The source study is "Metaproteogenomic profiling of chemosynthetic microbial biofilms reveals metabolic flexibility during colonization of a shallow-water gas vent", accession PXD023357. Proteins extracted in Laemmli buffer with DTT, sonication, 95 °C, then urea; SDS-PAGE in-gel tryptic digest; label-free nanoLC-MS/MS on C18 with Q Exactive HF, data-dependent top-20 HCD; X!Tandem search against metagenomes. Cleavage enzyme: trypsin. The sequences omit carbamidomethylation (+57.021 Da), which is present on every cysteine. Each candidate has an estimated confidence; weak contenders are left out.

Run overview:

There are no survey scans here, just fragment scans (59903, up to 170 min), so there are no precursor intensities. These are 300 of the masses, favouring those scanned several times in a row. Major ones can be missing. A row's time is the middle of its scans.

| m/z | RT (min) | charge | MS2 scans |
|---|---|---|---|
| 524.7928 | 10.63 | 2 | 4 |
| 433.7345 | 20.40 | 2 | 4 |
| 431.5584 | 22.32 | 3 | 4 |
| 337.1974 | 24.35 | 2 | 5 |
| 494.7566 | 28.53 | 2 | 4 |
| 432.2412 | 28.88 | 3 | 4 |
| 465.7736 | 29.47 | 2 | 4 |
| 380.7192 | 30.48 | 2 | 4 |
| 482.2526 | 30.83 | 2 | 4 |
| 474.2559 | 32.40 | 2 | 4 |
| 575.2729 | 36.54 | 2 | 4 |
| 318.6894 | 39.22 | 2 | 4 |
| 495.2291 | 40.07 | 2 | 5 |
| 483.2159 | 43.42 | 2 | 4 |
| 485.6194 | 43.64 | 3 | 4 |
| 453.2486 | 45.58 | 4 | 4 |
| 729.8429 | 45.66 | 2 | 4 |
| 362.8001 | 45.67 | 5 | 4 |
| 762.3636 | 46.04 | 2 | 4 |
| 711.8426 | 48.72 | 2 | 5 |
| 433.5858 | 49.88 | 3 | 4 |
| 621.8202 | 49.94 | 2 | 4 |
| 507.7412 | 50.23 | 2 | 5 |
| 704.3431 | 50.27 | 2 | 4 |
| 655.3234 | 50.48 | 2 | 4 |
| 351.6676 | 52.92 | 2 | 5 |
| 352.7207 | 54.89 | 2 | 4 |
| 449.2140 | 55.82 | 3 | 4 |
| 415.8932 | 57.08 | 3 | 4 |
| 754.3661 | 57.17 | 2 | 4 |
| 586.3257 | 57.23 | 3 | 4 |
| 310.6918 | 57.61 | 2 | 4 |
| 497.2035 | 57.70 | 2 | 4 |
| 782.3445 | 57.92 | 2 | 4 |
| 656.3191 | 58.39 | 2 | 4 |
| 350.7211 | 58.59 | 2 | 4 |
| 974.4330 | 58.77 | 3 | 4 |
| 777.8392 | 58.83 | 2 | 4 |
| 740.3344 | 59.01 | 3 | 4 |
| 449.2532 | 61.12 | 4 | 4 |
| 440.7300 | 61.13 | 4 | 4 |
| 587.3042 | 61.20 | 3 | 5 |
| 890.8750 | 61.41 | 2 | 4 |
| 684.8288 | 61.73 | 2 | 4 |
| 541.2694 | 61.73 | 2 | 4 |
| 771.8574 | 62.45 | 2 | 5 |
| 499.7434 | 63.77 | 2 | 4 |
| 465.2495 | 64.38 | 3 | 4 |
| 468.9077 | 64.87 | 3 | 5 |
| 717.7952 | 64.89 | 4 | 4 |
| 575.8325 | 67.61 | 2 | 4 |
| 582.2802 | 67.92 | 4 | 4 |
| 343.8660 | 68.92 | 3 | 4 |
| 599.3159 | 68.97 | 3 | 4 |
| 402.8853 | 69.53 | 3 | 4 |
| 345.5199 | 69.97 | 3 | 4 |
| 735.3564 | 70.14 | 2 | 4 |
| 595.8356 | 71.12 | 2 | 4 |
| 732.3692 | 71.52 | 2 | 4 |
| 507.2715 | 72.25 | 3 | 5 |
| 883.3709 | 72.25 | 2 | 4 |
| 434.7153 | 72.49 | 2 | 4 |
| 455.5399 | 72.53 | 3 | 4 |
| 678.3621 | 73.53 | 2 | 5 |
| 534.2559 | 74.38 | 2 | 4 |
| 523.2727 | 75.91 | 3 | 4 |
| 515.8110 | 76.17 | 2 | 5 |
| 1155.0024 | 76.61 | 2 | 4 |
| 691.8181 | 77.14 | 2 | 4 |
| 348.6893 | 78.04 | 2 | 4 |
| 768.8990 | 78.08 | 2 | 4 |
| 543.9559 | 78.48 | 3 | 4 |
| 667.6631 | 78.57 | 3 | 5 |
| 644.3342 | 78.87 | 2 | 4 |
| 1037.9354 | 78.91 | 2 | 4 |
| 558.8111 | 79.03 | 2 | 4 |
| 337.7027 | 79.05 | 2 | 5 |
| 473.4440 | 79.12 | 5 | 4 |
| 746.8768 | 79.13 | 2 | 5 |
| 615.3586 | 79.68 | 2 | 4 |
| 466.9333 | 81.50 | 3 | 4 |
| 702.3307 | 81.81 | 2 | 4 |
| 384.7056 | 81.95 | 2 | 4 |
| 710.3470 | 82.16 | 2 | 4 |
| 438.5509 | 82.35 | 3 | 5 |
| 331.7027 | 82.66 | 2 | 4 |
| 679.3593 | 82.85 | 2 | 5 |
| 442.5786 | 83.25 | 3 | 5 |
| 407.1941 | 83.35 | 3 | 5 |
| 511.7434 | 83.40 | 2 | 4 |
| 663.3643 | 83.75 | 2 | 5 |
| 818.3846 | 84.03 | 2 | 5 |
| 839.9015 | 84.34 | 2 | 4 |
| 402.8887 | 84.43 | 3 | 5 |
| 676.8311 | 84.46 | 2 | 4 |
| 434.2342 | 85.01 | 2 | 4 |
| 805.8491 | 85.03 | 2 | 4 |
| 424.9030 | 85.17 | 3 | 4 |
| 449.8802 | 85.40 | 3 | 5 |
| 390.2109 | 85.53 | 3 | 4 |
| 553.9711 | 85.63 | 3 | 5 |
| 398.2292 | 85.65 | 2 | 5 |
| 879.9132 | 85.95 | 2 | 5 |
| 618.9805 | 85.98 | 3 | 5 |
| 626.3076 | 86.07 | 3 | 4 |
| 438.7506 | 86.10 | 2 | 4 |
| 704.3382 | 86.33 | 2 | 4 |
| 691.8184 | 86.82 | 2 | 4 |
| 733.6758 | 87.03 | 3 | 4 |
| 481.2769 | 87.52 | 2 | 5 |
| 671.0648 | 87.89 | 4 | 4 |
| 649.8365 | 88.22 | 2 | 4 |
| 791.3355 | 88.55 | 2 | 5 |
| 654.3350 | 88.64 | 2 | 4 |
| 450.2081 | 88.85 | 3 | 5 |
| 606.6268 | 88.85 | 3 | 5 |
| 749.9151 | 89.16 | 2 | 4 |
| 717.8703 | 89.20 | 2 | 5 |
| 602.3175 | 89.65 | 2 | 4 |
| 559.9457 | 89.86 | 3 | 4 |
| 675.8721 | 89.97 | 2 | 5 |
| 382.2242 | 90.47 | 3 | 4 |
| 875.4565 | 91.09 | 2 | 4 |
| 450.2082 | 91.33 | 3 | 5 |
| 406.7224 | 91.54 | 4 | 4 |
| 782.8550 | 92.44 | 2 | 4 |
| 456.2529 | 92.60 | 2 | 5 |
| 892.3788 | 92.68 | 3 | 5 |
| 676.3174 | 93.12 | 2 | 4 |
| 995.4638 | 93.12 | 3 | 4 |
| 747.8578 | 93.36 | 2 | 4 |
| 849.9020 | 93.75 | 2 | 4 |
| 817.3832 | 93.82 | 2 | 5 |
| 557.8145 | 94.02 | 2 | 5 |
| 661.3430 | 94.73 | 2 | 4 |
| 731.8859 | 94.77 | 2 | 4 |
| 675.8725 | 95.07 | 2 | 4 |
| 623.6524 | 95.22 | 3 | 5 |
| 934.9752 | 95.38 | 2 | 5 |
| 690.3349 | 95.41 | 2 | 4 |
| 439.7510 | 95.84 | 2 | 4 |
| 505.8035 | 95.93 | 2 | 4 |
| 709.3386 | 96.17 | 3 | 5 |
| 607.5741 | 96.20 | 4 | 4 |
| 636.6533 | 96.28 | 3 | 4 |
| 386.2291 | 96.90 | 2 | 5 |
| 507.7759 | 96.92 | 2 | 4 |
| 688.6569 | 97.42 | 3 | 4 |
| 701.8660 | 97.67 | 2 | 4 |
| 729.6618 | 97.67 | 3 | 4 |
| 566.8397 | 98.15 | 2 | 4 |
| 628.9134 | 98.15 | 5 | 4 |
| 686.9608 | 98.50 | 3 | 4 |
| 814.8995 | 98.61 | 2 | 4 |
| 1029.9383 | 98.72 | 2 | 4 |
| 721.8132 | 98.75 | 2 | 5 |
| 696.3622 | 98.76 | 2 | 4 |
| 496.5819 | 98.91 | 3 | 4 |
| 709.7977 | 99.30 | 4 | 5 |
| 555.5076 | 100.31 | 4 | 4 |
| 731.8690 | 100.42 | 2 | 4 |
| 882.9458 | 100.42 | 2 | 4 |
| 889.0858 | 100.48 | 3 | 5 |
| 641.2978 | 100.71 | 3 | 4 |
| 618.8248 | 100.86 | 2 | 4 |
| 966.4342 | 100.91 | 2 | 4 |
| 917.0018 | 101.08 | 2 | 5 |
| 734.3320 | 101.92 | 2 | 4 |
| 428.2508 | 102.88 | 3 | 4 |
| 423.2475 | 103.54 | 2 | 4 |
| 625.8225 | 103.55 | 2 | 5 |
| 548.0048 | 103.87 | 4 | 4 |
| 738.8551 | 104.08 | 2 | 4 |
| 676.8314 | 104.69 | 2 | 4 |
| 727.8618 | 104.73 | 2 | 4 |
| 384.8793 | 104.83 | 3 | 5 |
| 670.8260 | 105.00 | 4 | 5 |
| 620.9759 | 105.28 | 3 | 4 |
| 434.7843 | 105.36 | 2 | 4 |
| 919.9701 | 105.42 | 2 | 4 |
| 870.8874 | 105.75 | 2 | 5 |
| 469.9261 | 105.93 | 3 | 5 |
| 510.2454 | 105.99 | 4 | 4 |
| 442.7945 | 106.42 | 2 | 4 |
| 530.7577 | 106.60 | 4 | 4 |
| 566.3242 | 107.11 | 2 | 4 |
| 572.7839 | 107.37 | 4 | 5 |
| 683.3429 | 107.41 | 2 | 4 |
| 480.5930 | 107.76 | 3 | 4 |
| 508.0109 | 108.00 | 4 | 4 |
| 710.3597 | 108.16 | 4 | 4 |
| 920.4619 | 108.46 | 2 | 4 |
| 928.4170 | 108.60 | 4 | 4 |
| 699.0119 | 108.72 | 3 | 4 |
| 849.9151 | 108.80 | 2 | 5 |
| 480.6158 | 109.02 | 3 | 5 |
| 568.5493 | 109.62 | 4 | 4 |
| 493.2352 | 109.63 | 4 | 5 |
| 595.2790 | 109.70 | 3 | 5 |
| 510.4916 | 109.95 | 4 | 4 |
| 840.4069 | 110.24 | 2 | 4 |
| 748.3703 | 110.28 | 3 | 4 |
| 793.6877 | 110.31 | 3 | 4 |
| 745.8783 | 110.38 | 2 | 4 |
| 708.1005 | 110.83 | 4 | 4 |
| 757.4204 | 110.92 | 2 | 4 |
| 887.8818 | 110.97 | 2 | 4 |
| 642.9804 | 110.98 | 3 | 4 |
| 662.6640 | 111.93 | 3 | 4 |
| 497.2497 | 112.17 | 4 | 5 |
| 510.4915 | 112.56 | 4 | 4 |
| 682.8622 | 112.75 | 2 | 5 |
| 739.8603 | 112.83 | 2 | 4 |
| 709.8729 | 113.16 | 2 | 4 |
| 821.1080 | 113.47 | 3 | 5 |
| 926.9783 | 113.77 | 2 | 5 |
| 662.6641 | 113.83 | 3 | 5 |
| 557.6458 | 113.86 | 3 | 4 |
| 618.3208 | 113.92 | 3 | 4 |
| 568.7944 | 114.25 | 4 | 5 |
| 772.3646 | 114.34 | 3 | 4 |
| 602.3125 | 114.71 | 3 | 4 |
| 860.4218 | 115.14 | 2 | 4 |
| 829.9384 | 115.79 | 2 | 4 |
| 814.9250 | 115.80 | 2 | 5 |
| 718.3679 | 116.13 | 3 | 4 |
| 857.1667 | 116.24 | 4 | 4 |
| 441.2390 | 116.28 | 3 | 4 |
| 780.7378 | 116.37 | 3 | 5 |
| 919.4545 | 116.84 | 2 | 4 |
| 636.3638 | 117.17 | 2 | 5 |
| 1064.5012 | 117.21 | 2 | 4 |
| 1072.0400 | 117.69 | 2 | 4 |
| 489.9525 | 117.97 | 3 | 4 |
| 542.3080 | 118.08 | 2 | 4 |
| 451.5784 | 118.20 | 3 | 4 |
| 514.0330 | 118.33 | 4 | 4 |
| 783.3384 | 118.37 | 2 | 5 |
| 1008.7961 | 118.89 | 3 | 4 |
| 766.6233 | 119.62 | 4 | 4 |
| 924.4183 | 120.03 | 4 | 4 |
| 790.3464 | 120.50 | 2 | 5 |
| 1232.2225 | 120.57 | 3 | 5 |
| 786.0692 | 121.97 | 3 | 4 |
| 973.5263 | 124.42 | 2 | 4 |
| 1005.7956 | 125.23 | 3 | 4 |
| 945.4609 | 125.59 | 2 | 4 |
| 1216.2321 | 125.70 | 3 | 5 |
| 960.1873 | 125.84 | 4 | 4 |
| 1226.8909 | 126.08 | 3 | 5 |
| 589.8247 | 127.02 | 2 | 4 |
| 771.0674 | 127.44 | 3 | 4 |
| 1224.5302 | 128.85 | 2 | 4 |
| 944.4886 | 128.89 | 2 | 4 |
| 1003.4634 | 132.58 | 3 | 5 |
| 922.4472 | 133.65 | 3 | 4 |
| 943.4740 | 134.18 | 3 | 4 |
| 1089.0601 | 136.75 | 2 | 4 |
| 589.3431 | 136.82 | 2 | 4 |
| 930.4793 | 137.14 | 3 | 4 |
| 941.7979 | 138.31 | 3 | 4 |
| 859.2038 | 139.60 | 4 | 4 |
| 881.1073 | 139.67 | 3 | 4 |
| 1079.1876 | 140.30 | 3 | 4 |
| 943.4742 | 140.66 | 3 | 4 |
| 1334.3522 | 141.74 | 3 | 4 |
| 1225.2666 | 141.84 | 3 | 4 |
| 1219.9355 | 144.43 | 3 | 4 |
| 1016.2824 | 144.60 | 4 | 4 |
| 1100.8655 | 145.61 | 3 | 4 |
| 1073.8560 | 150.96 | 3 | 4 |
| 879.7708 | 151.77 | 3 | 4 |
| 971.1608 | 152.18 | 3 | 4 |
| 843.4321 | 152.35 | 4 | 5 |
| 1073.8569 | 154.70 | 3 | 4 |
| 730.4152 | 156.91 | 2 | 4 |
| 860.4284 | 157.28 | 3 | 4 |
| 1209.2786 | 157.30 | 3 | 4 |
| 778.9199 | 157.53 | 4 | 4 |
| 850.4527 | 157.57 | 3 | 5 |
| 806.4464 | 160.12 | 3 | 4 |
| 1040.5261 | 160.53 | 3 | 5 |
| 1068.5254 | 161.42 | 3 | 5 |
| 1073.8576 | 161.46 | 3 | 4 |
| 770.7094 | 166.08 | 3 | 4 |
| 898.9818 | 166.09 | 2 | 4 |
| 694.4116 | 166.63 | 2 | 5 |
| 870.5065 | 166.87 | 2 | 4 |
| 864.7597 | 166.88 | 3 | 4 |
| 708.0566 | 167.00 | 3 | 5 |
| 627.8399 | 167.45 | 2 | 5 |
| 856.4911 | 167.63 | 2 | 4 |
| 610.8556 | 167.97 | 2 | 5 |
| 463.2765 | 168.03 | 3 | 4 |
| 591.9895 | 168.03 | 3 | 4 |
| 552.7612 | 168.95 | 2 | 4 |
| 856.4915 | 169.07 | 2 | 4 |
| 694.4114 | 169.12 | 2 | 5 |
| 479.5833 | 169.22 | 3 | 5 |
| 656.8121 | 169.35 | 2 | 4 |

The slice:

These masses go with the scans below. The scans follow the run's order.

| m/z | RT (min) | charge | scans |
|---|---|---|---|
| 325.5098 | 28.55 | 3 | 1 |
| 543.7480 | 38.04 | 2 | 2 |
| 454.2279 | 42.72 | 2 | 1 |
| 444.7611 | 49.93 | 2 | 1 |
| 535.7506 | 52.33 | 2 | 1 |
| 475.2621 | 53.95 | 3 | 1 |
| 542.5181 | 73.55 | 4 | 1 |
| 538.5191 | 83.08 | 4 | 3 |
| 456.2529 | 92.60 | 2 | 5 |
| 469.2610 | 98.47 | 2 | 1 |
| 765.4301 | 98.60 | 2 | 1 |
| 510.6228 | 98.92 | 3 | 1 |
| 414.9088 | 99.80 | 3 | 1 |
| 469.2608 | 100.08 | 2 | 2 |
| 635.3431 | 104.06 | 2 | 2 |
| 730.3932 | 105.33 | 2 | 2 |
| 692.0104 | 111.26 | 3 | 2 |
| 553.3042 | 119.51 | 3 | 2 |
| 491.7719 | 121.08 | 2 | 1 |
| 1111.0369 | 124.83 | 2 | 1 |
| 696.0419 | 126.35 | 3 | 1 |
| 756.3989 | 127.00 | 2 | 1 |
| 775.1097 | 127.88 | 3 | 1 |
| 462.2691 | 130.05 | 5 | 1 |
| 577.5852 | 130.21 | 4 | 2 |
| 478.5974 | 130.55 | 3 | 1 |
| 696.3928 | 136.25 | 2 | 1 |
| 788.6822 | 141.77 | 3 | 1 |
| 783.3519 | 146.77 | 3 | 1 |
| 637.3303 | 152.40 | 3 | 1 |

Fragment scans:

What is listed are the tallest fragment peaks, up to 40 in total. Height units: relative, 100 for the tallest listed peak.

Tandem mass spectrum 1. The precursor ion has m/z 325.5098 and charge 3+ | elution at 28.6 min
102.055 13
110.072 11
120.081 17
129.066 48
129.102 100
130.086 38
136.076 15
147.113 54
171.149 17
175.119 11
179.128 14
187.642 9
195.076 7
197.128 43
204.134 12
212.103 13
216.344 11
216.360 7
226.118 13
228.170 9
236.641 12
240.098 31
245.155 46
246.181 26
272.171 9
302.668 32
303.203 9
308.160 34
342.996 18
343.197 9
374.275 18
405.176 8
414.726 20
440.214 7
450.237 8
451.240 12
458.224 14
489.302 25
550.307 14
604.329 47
Explained peaks: 102.055 a1, 129.102 y1-H2O, 130.086 y1-NH3, 147.113 y1, 179.128 y3-NH3++, 187.642 y3++, 228.170 y2-H2O, 236.641 y4-NH3++, 240.098 b2-H2O, 245.155 y4++, 246.181 y2, 302.668 y5++, 343.197 a3, 374.275 y3, 414.726 y7-NH3++, 458.224 int. DDKV, 489.302 y4, 604.329 y5
Call: EQIDDKVK
P(correct): 0.99

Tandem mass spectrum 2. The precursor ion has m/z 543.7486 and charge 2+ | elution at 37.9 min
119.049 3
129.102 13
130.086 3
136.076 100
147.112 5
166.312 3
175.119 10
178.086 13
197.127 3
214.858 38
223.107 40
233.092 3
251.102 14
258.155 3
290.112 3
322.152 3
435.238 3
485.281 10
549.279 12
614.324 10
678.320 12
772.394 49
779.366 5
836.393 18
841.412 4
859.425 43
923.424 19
Explained peaks: 136.076 imm Y, 175.119 y1, 223.107 a2, 233.092 b2-H2O, 251.102 b2, 258.155 y2-CH4SO, 290.112 b3-H2O, 322.152 y2, 435.238 y3, 485.281 y4-CH4SO, 549.279 y4, 614.324 y5-CH4SO, 678.320 y5, 772.394 y7-CH4SO, 779.366 y6, 836.393 y7, 859.425 y8-CH4SO, 923.424 y8
Call: YSGTENLM(ox)R
P(correct): 0.99

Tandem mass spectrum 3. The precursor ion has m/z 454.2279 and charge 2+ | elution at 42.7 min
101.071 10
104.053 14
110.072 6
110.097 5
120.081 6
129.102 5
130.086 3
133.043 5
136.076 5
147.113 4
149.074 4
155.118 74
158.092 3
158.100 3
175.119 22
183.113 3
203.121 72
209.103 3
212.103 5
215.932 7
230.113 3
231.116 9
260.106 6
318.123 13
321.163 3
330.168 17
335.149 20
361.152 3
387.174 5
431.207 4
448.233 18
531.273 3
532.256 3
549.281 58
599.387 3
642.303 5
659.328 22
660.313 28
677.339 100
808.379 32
Explained peaks: 101.071 imm Q, 104.053 imm M, 133.043 imm C(cam), 158.092 y1-NH3, 175.119 y1, 203.121 a2, 212.103 int. QT-H2O, 230.113 int. QT, 231.116 b2, 260.106 int. MQ, 318.123 y2-NH3, 330.168 y5-H2O++, 335.149 y2, 361.152 int. MQT, 431.207 y3-NH3, 448.233 y3, 531.273 y4-H2O, 532.256 y4-NH3, 549.281 y4, 659.328 y5-H2O, 660.313 y5-NH3, 677.339 y5, 808.379 y6
Call: VMQTLCR
P(correct): 0.99

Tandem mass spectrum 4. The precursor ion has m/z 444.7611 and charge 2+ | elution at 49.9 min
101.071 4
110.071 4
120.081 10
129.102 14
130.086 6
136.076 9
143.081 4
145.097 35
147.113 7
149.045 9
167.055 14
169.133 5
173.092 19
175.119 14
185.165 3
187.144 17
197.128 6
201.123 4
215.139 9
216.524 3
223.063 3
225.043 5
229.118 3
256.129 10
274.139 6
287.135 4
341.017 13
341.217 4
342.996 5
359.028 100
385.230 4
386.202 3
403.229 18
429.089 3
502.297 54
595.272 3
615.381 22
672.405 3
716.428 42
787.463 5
Explained peaks: 145.097 a2, 173.092 b2, 175.119 y1, 187.144 int. TI-CO, 197.128 int. TI-H2O, 201.123 int. VE-CO, 215.139 int. TI, 229.118 int. VE, 256.129 b3-H2O, 274.139 b3, 287.135 y2-NH3, 385.230 y7-H2O++, 386.202 y3-NH3, 403.229 y3, 502.297 y4, 615.381 y5, 716.428 y6, 787.463 y7
Call: TATIVVER
P(correct): 0.99

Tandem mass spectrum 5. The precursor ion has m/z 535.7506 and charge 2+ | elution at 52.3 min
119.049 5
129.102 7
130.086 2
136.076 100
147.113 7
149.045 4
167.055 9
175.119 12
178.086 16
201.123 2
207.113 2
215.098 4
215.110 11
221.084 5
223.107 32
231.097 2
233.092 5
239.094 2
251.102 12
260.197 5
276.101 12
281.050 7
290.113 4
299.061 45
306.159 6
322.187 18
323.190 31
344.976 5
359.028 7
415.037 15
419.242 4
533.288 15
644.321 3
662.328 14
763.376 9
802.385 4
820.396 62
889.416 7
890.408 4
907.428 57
Compared with scan 2, this peptide measures about 16.00 Da lighter. Shared peaks include that scan's b2 and y1. Moved by the same mass: scan 2's y2 to 306.159, y3 to 419.242, y4 to 533.288, y5 to 662.328, y6 to 763.376.
Explained peaks: 136.076 imm Y, 175.119 y1, 223.107 a2, 231.097 int. TE, 233.092 b2-H2O, 251.102 b2, 290.113 b3-H2O, 306.159 y2, 419.242 y3, 533.288 y4, 644.321 y5-H2O, 662.328 y5, 763.376 y6, 802.385 y7-H2O, 820.396 y7, 889.416 y8-H2O, 890.408 y8-NH3, 907.428 y8
Call: YSGTENLMR
P(correct): 0.99

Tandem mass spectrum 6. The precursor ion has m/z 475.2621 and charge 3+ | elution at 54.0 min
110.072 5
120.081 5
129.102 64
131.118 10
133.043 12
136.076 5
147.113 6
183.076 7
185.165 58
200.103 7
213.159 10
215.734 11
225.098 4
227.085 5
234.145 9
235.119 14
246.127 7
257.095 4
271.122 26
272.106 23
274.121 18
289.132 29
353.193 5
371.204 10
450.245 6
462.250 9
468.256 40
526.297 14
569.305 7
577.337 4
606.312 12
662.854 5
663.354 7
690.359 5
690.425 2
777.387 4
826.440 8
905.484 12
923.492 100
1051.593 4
Explained peaks: 110.072 imm H, 129.102 y1-H2O, 133.043 imm C(cam), 147.113 y1, 185.165 a2, 213.159 b2, 225.098 int. HS, 234.145 y2, 235.119 int. PH, 246.127 int. LC-CO, 274.121 int. LC, 289.132 int. CK, 353.193 y3-H2O, 371.204 y3, 450.245 y4-H2O, 462.250 y9++, 468.256 y4, 526.297 y10++, 569.305 y5, 606.312 y11++, 662.854 y12++, 663.354 y12++ iso1, 826.440 y8, 905.484 y9-H2O, 923.492 y9, 1051.593 y10
Call: VLCKPGSITPHSK
P(correct): 0.99

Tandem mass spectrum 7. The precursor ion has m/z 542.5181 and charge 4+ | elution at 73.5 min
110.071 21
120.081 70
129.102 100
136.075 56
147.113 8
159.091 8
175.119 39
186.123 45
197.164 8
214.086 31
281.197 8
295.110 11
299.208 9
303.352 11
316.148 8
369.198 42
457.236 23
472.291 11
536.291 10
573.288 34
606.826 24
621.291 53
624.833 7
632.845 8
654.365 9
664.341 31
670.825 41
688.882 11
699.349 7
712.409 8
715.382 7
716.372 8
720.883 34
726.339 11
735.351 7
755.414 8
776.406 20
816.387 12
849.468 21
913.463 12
Explained peaks: 110.071 imm H, 120.081 imm F, 136.075 imm Y, 175.119 y1, 186.123 b3-H2O++, 295.110 int. FM(ox), 369.198 y3, 472.291 b4-CH4SO, 536.291 b4, 573.288 y5, 621.291 y11++, 670.825 y12++, 699.349 b5, 726.339 y13-NH3++, 816.387 y14++
Call: KLFM(ox)YQVGRPNEN(deam)GFGHR
P(correct): 0.85
Other candidates: KLFM(ox)YQVGRPN(deam)ENGFGHR [0.05]

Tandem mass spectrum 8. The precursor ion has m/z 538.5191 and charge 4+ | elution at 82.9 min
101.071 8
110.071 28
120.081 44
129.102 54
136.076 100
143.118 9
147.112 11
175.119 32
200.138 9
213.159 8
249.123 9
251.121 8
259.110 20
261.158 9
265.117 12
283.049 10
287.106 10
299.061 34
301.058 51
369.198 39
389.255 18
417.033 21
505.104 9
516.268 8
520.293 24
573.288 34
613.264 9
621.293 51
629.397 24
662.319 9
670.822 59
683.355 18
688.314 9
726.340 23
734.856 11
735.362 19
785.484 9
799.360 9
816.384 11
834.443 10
Relative to scan 7, the neutral mass is about 16.00 Da lighter. Shared peaks include that scan's y1, y3, y5, y11++, y12++ and y14++. Moved by the same mass: that scan's b4 to 520.293, b5 to 683.355.
Explained peaks: 101.071 imm Q, 110.071 imm H, 120.081 imm F, 136.076 imm Y, 175.119 y1, 261.158 int. LF, 369.198 y3, 389.255 b3, 516.268 y4, 520.293 b4, 573.288 y5, 621.293 y11++, 662.319 y12-NH3++, 670.822 y12++, 683.355 b5, 688.314 y6, 726.340 y13-NH3++, 734.856 y13++, 735.362 y13++ iso1, 816.384 y14++
Call: KLFMYQVGRPNEN(deam)GFGHR
P(correct): 0.98

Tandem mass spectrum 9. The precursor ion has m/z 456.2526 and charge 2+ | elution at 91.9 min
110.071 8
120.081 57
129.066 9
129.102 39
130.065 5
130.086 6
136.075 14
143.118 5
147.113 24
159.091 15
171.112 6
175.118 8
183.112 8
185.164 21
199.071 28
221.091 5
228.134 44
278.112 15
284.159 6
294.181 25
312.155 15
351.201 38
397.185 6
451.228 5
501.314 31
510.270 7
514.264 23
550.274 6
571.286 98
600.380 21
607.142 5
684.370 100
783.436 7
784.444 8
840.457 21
Explained peaks: 120.081 imm F, 129.066 b2, 129.102 y1-H2O, 130.086 y1-NH3, 136.075 imm Y, 143.118 int. LG-CO, 147.113 y1, 171.112 int. LG, 221.091 int. GY, 228.134 b3, 278.112 int. GYG, 294.181 y2, 351.201 y3, 514.264 y4, 571.286 y5, 684.370 y6, 783.436 y7, 840.457 y8
Call: AGVLGYGFK
P(correct): 0.99

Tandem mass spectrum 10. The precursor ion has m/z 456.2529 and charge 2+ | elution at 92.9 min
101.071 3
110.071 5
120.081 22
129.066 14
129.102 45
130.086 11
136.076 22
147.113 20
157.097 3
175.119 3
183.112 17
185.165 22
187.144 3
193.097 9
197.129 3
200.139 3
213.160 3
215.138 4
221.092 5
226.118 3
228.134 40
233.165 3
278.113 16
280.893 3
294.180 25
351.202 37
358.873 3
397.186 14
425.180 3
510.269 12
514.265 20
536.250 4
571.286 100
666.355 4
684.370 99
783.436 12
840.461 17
The same precursor as scan 9. Shared peaks include scan 9's y1, y2, y3, y4, y5, y6, y7 and y8.
Explained peaks: 101.071 a2, 120.081 imm F, 129.066 b2, 129.102 y1-H2O, 130.086 y1-NH3, 136.076 imm Y, 147.113 y1, 157.097 int. GV, 185.165 int. VL-CO, 193.097 int. GY-CO, 200.139 a3, 213.160 int. VL, 221.092 int. GY, 228.134 b3, 278.113 int. GYG, 294.180 y2, 351.202 y3, 425.180 int. GYGF, 514.265 y4, 571.286 y5, 684.370 y6, 783.436 y7, 840.461 y8
Call: AGVLGYGFK
P(correct): 0.99

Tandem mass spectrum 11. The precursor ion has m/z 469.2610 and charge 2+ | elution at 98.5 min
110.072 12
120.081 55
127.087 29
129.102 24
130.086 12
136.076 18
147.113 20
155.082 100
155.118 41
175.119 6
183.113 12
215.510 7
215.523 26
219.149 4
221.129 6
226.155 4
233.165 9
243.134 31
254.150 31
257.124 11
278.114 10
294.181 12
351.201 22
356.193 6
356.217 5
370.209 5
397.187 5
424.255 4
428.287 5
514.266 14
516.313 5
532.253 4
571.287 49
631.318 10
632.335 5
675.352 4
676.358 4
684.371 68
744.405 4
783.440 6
Compared with scan 10, this peptide measures about 26.02 Da heavier. Shared peaks include that scan's y1, y2, y3, y4, y5, y6 and y7. Shifted by that mass: that scan's b2 to 155.082, b3 to 254.150.
Explained peaks: 120.081 imm F, 127.087 a2, 129.102 y1-H2O, 130.086 y1-NH3, 136.076 imm Y, 147.113 y1, 155.082 b2, 226.155 a3, 254.150 b3, 278.114 int. GYG, 294.181 y2, 351.201 y3, 424.255 b5, 514.266 y4, 571.287 y5, 684.371 y6, 783.440 y7
Call: (+26)-AGVLGYGFK
P(correct): 0.90

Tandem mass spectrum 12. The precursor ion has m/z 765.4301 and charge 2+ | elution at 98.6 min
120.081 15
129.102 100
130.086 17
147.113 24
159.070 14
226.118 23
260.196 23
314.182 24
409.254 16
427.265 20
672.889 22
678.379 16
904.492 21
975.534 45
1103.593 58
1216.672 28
Explained peaks: 129.102 y1-H2O, 130.086 y1-NH3, 147.113 y1, 260.196 y2, 314.182 b3, 409.254 b4-H2O, 427.265 b4, 672.889 y12++, 904.492 y8, 975.534 y9, 1103.593 y10, 1216.672 y11
Call: ANKLQADEISSIIK
P(correct): 0.99

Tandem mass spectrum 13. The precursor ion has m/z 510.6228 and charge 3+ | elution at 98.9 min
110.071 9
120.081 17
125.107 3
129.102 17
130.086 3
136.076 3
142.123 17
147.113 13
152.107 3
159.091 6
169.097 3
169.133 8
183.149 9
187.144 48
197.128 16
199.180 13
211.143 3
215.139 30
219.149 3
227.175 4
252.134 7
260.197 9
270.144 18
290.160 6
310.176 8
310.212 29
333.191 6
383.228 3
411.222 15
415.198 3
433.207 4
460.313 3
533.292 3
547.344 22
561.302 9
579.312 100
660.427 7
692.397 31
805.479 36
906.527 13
Explained peaks: 129.102 y1-H2O, 130.086 y1-NH3, 147.113 y1, 187.144 y3++, 260.197 y2, 460.313 y4, 547.344 y5, 660.427 y6
Call: ANKLQADEISSIIK
P(correct): 0.90
Likely also present: LTIIPATYK [z=2] - 215.139 b2, 310.176 y2, 411.222 y3, 579.312 y5, 692.397 y6, 805.479 y7, 906.527 y8

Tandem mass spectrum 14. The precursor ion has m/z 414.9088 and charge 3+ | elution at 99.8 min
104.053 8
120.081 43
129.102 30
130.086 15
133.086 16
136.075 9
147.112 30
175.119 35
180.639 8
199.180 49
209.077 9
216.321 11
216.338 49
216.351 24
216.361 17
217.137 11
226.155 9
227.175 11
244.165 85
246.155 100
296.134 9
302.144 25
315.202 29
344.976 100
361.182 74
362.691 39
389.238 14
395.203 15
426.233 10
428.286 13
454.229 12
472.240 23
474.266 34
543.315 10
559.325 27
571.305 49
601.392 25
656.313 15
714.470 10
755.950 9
Explained peaks: 104.053 imm M, 129.102 y1-H2O, 130.086 y1-NH3, 147.112 y1, 226.155 y2-H2O, 244.165 y2, 315.202 y3, 428.286 y4, 454.229 b4-H2O, 472.240 b4, 543.315 a5, 559.325 y5, 571.305 b5
Call: KDLDVIMIAPK
P(correct): 0.99

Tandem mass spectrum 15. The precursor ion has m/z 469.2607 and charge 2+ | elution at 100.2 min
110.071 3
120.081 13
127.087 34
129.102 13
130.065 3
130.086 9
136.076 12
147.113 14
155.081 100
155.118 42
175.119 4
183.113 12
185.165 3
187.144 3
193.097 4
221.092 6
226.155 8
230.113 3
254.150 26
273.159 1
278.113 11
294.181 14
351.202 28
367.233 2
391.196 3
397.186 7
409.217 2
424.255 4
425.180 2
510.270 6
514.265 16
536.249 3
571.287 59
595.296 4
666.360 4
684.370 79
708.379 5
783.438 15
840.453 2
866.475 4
Same precursor as scan 11, but 2 min later. Recurring here: that scan's b5, y1, y2, y3, y4, y5, y6 and y7.
Explained peaks: 120.081 imm F, 127.087 a2, 129.102 y1-H2O, 130.086 y1-NH3, 136.076 imm Y, 147.113 y1, 155.081 b2, 193.097 int. GY-CO, 221.092 int. GY, 226.155 a3, 254.150 b3, 278.113 int. GYG, 294.181 y2, 351.202 y3, 367.233 b4, 391.196 int. LGYG, 424.255 b5, 425.180 int. GYGF, 514.265 y4, 571.287 y5, 684.370 y6, 783.438 y7, 840.453 y8
Call: (+26)-AGVLGYGFK
P(correct): 0.85

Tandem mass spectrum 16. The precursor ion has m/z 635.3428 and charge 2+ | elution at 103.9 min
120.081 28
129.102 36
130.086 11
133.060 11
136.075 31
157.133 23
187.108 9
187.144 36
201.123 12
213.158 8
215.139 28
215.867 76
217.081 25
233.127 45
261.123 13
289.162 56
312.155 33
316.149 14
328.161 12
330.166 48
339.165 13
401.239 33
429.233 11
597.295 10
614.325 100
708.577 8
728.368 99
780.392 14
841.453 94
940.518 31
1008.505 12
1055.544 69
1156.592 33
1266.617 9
Explained peaks: 187.144 a2, 213.158 int. VL, 215.139 b2, 217.081 int. TD, 289.162 y2, 312.155 b3-H2O, 316.149 int. TDV, 330.166 b3, 401.239 a4, 429.233 b4, 597.295 y5-NH3, 614.325 y5, 728.368 y6, 841.453 y7, 940.518 y8, 1055.544 y9, 1156.592 y10
Call: ITDVLNPLDNR
P(correct): 0.99

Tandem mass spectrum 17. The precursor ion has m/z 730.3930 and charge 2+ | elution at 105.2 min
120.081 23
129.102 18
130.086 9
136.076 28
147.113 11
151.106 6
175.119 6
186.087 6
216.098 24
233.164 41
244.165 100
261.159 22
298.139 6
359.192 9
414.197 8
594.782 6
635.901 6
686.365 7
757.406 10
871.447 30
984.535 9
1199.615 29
Explained peaks: 120.081 imm F, 129.102 y1-H2O, 130.086 y1-NH3, 147.113 y1, 186.087 int. NA, 216.098 int. TN, 233.164 a2, 244.165 y2, 261.159 b2, 359.192 y3, 414.197 int. NAEV, 686.365 y6, 757.406 y7, 871.447 y8, 984.535 y9, 1199.615 y11
Call: IFTNINAEVVDPK
P(correct): 0.99

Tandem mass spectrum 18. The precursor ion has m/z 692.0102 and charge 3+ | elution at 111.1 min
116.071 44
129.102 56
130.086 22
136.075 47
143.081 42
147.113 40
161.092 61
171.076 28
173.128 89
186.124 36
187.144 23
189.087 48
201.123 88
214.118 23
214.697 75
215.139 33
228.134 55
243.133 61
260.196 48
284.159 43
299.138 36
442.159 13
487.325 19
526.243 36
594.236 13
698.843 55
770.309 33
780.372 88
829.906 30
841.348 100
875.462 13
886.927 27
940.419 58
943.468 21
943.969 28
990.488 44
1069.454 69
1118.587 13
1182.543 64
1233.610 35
Explained peaks: 129.102 y1-H2O, 130.086 y1-NH3, 136.075 imm Y, 147.113 y1, 161.092 a2, 171.076 b2-H2O, 186.124 int. NV-CO, 187.144 y3++, 189.087 b2, 214.118 int. NV, 215.139 int. TL, 228.134 int. LN, 260.196 y2, 284.159 b3-H2O, 442.159 int. YYD, 487.325 y4, 698.843 y11++, 780.372 y12++, 829.906 y13++, 875.462 y7, 886.927 y14++, 943.468 y15++, 943.969 y15++ iso1, 990.488 y8, 1118.587 y9, 1233.610 y10
Call: STLNVYYDKDCDINIIK
P(correct): 0.50
Other candidates: STLNVYYDKDCDLNIIK [0.50]

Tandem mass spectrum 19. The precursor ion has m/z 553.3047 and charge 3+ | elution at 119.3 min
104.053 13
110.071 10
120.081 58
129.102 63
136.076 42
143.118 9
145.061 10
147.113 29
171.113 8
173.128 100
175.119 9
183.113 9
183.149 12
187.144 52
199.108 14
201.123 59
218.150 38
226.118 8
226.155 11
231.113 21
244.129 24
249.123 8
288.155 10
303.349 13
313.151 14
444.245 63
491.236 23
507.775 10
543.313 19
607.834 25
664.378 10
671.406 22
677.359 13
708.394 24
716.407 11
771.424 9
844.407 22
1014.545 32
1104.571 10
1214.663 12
Explained peaks: 129.102 y1-H2O, 145.061 b2, 147.113 y1, 201.123 y2-NH3, 218.150 y2, 226.118 b3-H2O, 244.129 b3, 288.155 int. SIS, 313.151 b4-H2O, 444.245 b5, 507.775 y9++, 543.313 y5, 607.834 b12++, 664.378 y12++, 671.406 y6, 1014.545 y9, 1214.663 b12
Call: SGVSISIDDIKVPEAK
P(correct): 0.99

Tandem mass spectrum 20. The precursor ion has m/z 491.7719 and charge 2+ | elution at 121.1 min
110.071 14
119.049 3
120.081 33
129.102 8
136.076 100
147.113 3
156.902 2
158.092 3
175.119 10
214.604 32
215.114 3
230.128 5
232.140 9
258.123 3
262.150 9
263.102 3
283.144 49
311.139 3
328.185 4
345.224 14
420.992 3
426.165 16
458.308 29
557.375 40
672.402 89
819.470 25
Explained peaks: 120.081 imm F, 136.076 imm Y, 158.092 y1-NH3, 175.119 y1, 215.114 y2-NH3, 232.140 y2, 263.102 int. FD, 283.144 a2, 311.139 b2, 328.185 int. DVL, 345.224 y3, 426.165 b3, 458.308 y4, 557.375 y5, 672.402 y6, 819.470 y7
Call: YFDVLIGR
P(correct): 0.99

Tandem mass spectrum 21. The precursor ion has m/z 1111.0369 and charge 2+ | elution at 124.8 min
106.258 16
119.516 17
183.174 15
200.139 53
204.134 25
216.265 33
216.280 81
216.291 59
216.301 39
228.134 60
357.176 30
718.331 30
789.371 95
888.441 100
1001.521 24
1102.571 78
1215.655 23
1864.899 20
Explained peaks: 200.139 a2, 204.134 y2, 228.134 b2, 357.176 b3, 718.331 y7, 789.371 y8, 888.441 y9, 1001.521 y10, 1102.571 y11, 1215.655 y12, 1864.899 y17
Call: NLEENYNEITIVANADDVGK
P(correct): 0.90

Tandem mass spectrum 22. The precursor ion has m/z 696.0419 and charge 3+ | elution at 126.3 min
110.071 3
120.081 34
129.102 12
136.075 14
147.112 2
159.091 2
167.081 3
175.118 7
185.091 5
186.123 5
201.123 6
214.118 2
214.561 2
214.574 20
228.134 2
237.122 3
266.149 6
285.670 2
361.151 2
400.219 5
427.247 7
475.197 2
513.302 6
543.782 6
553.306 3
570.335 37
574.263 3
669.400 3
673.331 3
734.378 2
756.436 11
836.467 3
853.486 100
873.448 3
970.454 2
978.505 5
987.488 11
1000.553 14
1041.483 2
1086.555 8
Explained peaks: 120.081 imm F, 167.081 int. PS-H2O, 175.118 y1, 185.091 int. PS, 186.123 int. NV-CO, 201.123 int. SI, 214.118 int. NV, 228.134 int. IN, 285.670 y5++, 361.151 int. ICS, 400.219 b4, 427.247 y8++, 475.197 int. CSIN, 513.302 b5, 543.782 b10++, 553.306 y5-NH3, 570.335 y5, 669.400 y6, 673.331 b6, 756.436 y7, 836.467 y8-NH3, 853.486 y8, 873.448 b8, 970.454 b9-NH3, 987.488 b9, 1000.553 y9, 1086.555 b10
Call: GDKVICSINVFPSVPQAVR
P(correct): 0.99

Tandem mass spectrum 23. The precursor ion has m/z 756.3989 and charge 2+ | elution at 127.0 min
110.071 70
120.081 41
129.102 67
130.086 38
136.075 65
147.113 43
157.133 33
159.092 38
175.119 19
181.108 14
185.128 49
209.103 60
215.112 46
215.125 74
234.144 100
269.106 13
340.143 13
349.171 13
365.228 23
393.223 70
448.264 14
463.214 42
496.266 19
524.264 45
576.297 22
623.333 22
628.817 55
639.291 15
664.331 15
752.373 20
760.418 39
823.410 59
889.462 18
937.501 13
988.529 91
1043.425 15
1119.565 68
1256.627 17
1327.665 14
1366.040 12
Explained peaks: 110.071 imm H, 129.102 y1-H2O, 130.086 y1-NH3, 147.113 y1, 157.133 a2, 181.108 int. AH-CO, 185.128 b2, 209.103 int. AH, 234.144 y2, 269.106 int. HM, 340.143 int. AHM, 349.171 y3, 365.228 a4, 393.223 b4, 463.214 y4, 496.266 a5, 524.264 b5, 576.297 y5, 623.333 b6, 628.817 y11++, 664.331 y12++, 752.373 b7, 760.418 y7, 823.410 b8, 889.462 y8, 988.529 y9, 1119.565 y10, 1256.627 y11, 1327.665 y12
Call: AIAHMVEAILNDSK
P(correct): 0.99

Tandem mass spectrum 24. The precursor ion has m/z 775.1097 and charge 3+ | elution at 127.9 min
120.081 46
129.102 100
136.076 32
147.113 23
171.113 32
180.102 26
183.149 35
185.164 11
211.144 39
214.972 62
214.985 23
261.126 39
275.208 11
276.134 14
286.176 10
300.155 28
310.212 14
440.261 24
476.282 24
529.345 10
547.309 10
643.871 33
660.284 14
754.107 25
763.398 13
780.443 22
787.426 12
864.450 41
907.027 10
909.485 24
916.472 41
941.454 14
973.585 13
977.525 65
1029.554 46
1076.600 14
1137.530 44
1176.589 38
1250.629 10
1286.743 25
Explained peaks: 129.102 y1-H2O, 147.113 y1, 261.126 b2, 275.208 y2, 310.212 b3-CH4SO, 643.871 y11++, 763.398 y6, 780.443 b7, 864.450 y7, 907.027 y16++, 909.485 b8, 973.585 b9-CH4SO, 977.525 y8, 1076.600 y9, 1286.743 y11
Call: LM(ox)IHGLVEKPIVLTMDELKK
P(correct): 0.99

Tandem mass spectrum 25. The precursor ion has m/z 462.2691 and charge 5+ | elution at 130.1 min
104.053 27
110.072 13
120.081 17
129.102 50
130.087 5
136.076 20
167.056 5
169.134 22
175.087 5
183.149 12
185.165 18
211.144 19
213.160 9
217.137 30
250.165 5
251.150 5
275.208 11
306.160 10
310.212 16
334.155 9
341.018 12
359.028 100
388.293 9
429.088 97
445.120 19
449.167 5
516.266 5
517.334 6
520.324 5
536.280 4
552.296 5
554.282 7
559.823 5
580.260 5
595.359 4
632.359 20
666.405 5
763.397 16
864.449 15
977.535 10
Relative to scan 24, the neutral mass is about 16.00 Da lighter. Recurring here: scan 24's y2, y6, y7 and y8.
Explained peaks: 104.053 imm M, 110.072 imm H, 129.102 y1-H2O, 130.087 y1-NH3, 217.137 a2, 250.165 y4-H2O++, 275.208 y2, 310.212 int. PIV, 388.293 y3, 517.334 y4, 552.296 b5, 559.823 b10++, 632.359 y5, 763.397 y6, 864.449 y7, 977.535 y8
Call: LMIHGLVEKPIVLTMDELKK
P(correct): 0.90

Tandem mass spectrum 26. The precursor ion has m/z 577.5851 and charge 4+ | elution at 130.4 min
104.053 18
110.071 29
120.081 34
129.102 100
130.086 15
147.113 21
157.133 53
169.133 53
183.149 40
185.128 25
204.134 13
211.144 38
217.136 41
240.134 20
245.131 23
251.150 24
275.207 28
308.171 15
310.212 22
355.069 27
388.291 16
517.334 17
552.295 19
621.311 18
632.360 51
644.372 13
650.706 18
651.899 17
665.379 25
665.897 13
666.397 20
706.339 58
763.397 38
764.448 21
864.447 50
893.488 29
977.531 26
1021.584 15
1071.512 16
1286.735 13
The same neutral mass as scan 25, at another charge and at about the same time. Recurring here: scan 25's b5, y2, y3, y4, y5, y6, y7 and y8.
Explained peaks: 104.053 imm M, 110.071 imm H, 129.102 y1-H2O, 130.086 y1-NH3, 147.113 y1, 183.149 int. PI-CO, 211.144 int. PI, 217.136 a2, 245.131 b2, 251.150 int. IH, 275.207 y2, 308.171 y5-NH3++, 310.212 int. PIV, 388.291 y3, 517.334 y4, 552.295 b5, 632.360 y5, 650.706 y17+++, 665.379 b6, 665.897 b12++, 666.397 b12++ iso1, 763.397 y6, 764.448 b7, 864.447 y7, 893.488 b8, 977.531 y8, 1021.584 b9, 1286.735 y11
Call: LMIHGLVEKPIVLTMDELKK
P(correct): 0.99

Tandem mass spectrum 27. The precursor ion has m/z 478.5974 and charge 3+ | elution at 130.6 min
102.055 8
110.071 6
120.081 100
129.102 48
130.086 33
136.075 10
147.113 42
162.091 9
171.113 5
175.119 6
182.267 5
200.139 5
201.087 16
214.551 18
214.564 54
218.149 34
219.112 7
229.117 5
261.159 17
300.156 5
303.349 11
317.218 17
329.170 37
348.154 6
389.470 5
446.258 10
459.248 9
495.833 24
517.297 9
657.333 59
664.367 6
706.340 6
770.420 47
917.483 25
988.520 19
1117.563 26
Explained peaks: 102.055 imm E, 120.081 imm F, 129.102 y1-H2O, 130.086 y1-NH3, 136.075 imm Y, 147.113 y1, 171.113 int. VA, 200.139 y2-H2O, 201.087 int. AE, 218.149 y2, 219.112 int. FA, 229.117 int. DL, 261.159 a2, 300.156 int. AEV, 317.218 y3, 329.170 b5++, 348.154 int. FAE, 446.258 y4, 459.248 b7++, 517.297 y5, 657.333 b5, 664.367 y6, 770.420 b6, 917.483 b7, 988.520 b8, 1117.563 b9
Call: (+26)-VYRPDLFAEVAK
P(correct): 0.80

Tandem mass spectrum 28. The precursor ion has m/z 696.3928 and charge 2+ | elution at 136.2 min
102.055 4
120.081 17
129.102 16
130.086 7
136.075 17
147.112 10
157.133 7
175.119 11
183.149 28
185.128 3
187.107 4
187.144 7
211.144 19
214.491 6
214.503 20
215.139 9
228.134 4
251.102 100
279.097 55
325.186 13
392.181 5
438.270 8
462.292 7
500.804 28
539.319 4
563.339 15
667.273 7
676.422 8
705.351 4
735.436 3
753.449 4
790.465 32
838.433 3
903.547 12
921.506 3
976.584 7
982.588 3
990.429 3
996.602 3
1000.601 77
Explained peaks: 129.102 y1-H2O, 130.086 y1-NH3, 136.075 imm Y, 147.112 y1, 183.149 int. LP-CO, 187.144 int. IT-CO, 211.144 int. LP, 215.139 int. IT, 228.134 int. LN, 251.102 a2, 279.097 b2, 325.186 int. PLN, 392.181 b3, 438.270 int. LPLN, 462.292 y4, 500.804 y9++, 539.319 int. PLNIT, 563.339 y5, 676.422 y6, 790.465 y7, 903.547 y8, 982.588 y9-H2O, 1000.601 y9
Call: DYLPLNITTLTK
P(correct): 0.99

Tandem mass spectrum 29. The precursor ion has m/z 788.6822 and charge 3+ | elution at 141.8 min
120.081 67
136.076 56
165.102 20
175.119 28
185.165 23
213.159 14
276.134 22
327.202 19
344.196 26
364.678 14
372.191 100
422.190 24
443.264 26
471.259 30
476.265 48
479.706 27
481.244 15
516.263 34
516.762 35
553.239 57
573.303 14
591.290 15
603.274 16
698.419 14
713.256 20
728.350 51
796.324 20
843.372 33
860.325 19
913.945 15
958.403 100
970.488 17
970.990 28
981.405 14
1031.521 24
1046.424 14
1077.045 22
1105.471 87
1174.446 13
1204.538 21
Explained peaks: 120.081 imm F, 136.076 imm Y, 175.119 y1, 276.134 b2, 713.256 y5, 796.324 y6-CH4SO, 860.325 y6, 981.405 y8-CH4SO, 1174.446 y9
Call: FQSLYFYLQENAFEM(ox)M(ox)DR
P(correct): 0.90

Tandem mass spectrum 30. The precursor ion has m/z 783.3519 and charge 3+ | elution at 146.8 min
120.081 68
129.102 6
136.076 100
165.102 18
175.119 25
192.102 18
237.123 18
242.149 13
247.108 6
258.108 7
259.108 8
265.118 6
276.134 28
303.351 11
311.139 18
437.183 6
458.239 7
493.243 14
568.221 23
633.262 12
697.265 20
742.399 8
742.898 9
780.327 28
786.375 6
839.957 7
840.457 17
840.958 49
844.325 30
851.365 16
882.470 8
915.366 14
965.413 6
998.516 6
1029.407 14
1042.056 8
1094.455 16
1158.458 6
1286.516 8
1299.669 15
Compared with scan 29, the neutral mass is about 15.99 Da lighter. Recurring here: that scan's b2 and y1. Moved by the same mass: scan 29's y5 to 697.265, y6 to 844.325, y9 to 1158.458.
Explained peaks: 120.081 imm F, 136.076 imm Y, 175.119 y1, 242.149 int. LQ, 258.108 int. QE, 259.108 b2-NH3, 276.134 b2, 311.139 int. YF, 437.183 y3, 458.239 b4-H2O, 568.221 y4, 633.262 y5-CH4SO, 697.265 y5, 780.327 y6-CH4SO, 786.375 b6, 844.325 y6, 851.365 y7-CH4SO, 915.366 y7, 965.413 y8-CH4SO, 1029.407 y8, 1094.455 y9-CH4SO, 1158.458 y9, 1286.516 y10
Call: FQSLYFYLQENAFEMM(ox)DR
P(correct): 0.90
Other candidates: FQSLYFYLQENAFEM(ox)MDR [0.05]

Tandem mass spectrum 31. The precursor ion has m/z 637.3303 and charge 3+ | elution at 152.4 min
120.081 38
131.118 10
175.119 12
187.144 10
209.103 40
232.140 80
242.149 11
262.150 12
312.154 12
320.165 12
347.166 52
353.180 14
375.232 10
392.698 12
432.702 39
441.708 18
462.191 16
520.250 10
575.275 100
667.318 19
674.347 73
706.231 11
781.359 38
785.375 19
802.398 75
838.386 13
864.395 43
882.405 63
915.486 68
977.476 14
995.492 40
Explained peaks: 120.081 imm F, 175.119 y1, 209.103 b2, 232.140 y2, 242.149 int. LQ, 312.154 int. PDV, 347.166 y3, 392.698 y7-H2O++, 432.702 b8-H2O++, 441.708 b8++, 462.191 y4, 520.250 b5, 575.275 y5, 667.318 b6, 674.347 y6, 781.359 b7, 785.375 y7-NH3, 802.398 y7, 864.395 b8-H2O, 882.405 b8, 915.486 y8, 977.476 b9-H2O, 995.492 b9
Call: AHPDVFNTLLQVLDDGR
P(correct): 0.99

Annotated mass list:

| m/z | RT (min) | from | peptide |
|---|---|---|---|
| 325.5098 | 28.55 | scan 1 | EQIDDKVK |
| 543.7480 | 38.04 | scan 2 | YSGTENLM(ox)R |
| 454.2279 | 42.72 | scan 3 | VMQTLCR |
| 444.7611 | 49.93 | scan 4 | TATIVVER |
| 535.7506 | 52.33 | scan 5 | YSGTENLMR |
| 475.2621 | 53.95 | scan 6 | VLCKPGSITPHSK |
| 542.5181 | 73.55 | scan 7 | KLFM(ox)YQVGRPNEN(deam)GFGHR (site uncertain) |
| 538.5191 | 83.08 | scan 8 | KLFMYQVGRPNEN(deam)GFGHR |
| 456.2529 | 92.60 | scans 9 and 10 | AGVLGYGFK |
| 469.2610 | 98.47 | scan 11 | (+26)-AGVLGYGFK |
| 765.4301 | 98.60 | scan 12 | ANKLQADEISSIIK |
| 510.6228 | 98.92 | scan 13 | ANKLQADEISSIIK |
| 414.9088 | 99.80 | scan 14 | KDLDVIMIAPK |
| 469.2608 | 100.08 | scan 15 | (+26)-AGVLGYGFK |
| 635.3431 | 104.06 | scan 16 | ITDVLNPLDNR |
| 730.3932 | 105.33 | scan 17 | IFTNINAEVVDPK |
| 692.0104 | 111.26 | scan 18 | STLNVYYDKDCDINIIK (I or L uncertain) |
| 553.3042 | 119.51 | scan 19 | SGVSISIDDIKVPEAK |
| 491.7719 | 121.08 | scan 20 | YFDVLIGR |
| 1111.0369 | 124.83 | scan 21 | NLEENYNEITIVANADDVGK |
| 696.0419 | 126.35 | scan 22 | GDKVICSINVFPSVPQAVR |
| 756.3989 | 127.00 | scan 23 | AIAHMVEAILNDSK |
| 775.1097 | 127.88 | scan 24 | LM(ox)IHGLVEKPIVLTMDELKK |
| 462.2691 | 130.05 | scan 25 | LMIHGLVEKPIVLTMDELKK |
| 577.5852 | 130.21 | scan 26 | LMIHGLVEKPIVLTMDELKK |
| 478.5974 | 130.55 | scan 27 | (+26)-VYRPDLFAEVAK (uncertain) |
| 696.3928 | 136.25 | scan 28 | DYLPLNITTLTK |
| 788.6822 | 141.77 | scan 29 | FQSLYFYLQENAFEM(ox)M(ox)DR |
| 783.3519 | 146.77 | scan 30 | FQSLYFYLQENAFEMM(ox)DR (site uncertain) |
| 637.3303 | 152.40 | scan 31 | AHPDVFNTLLQVLDDGR |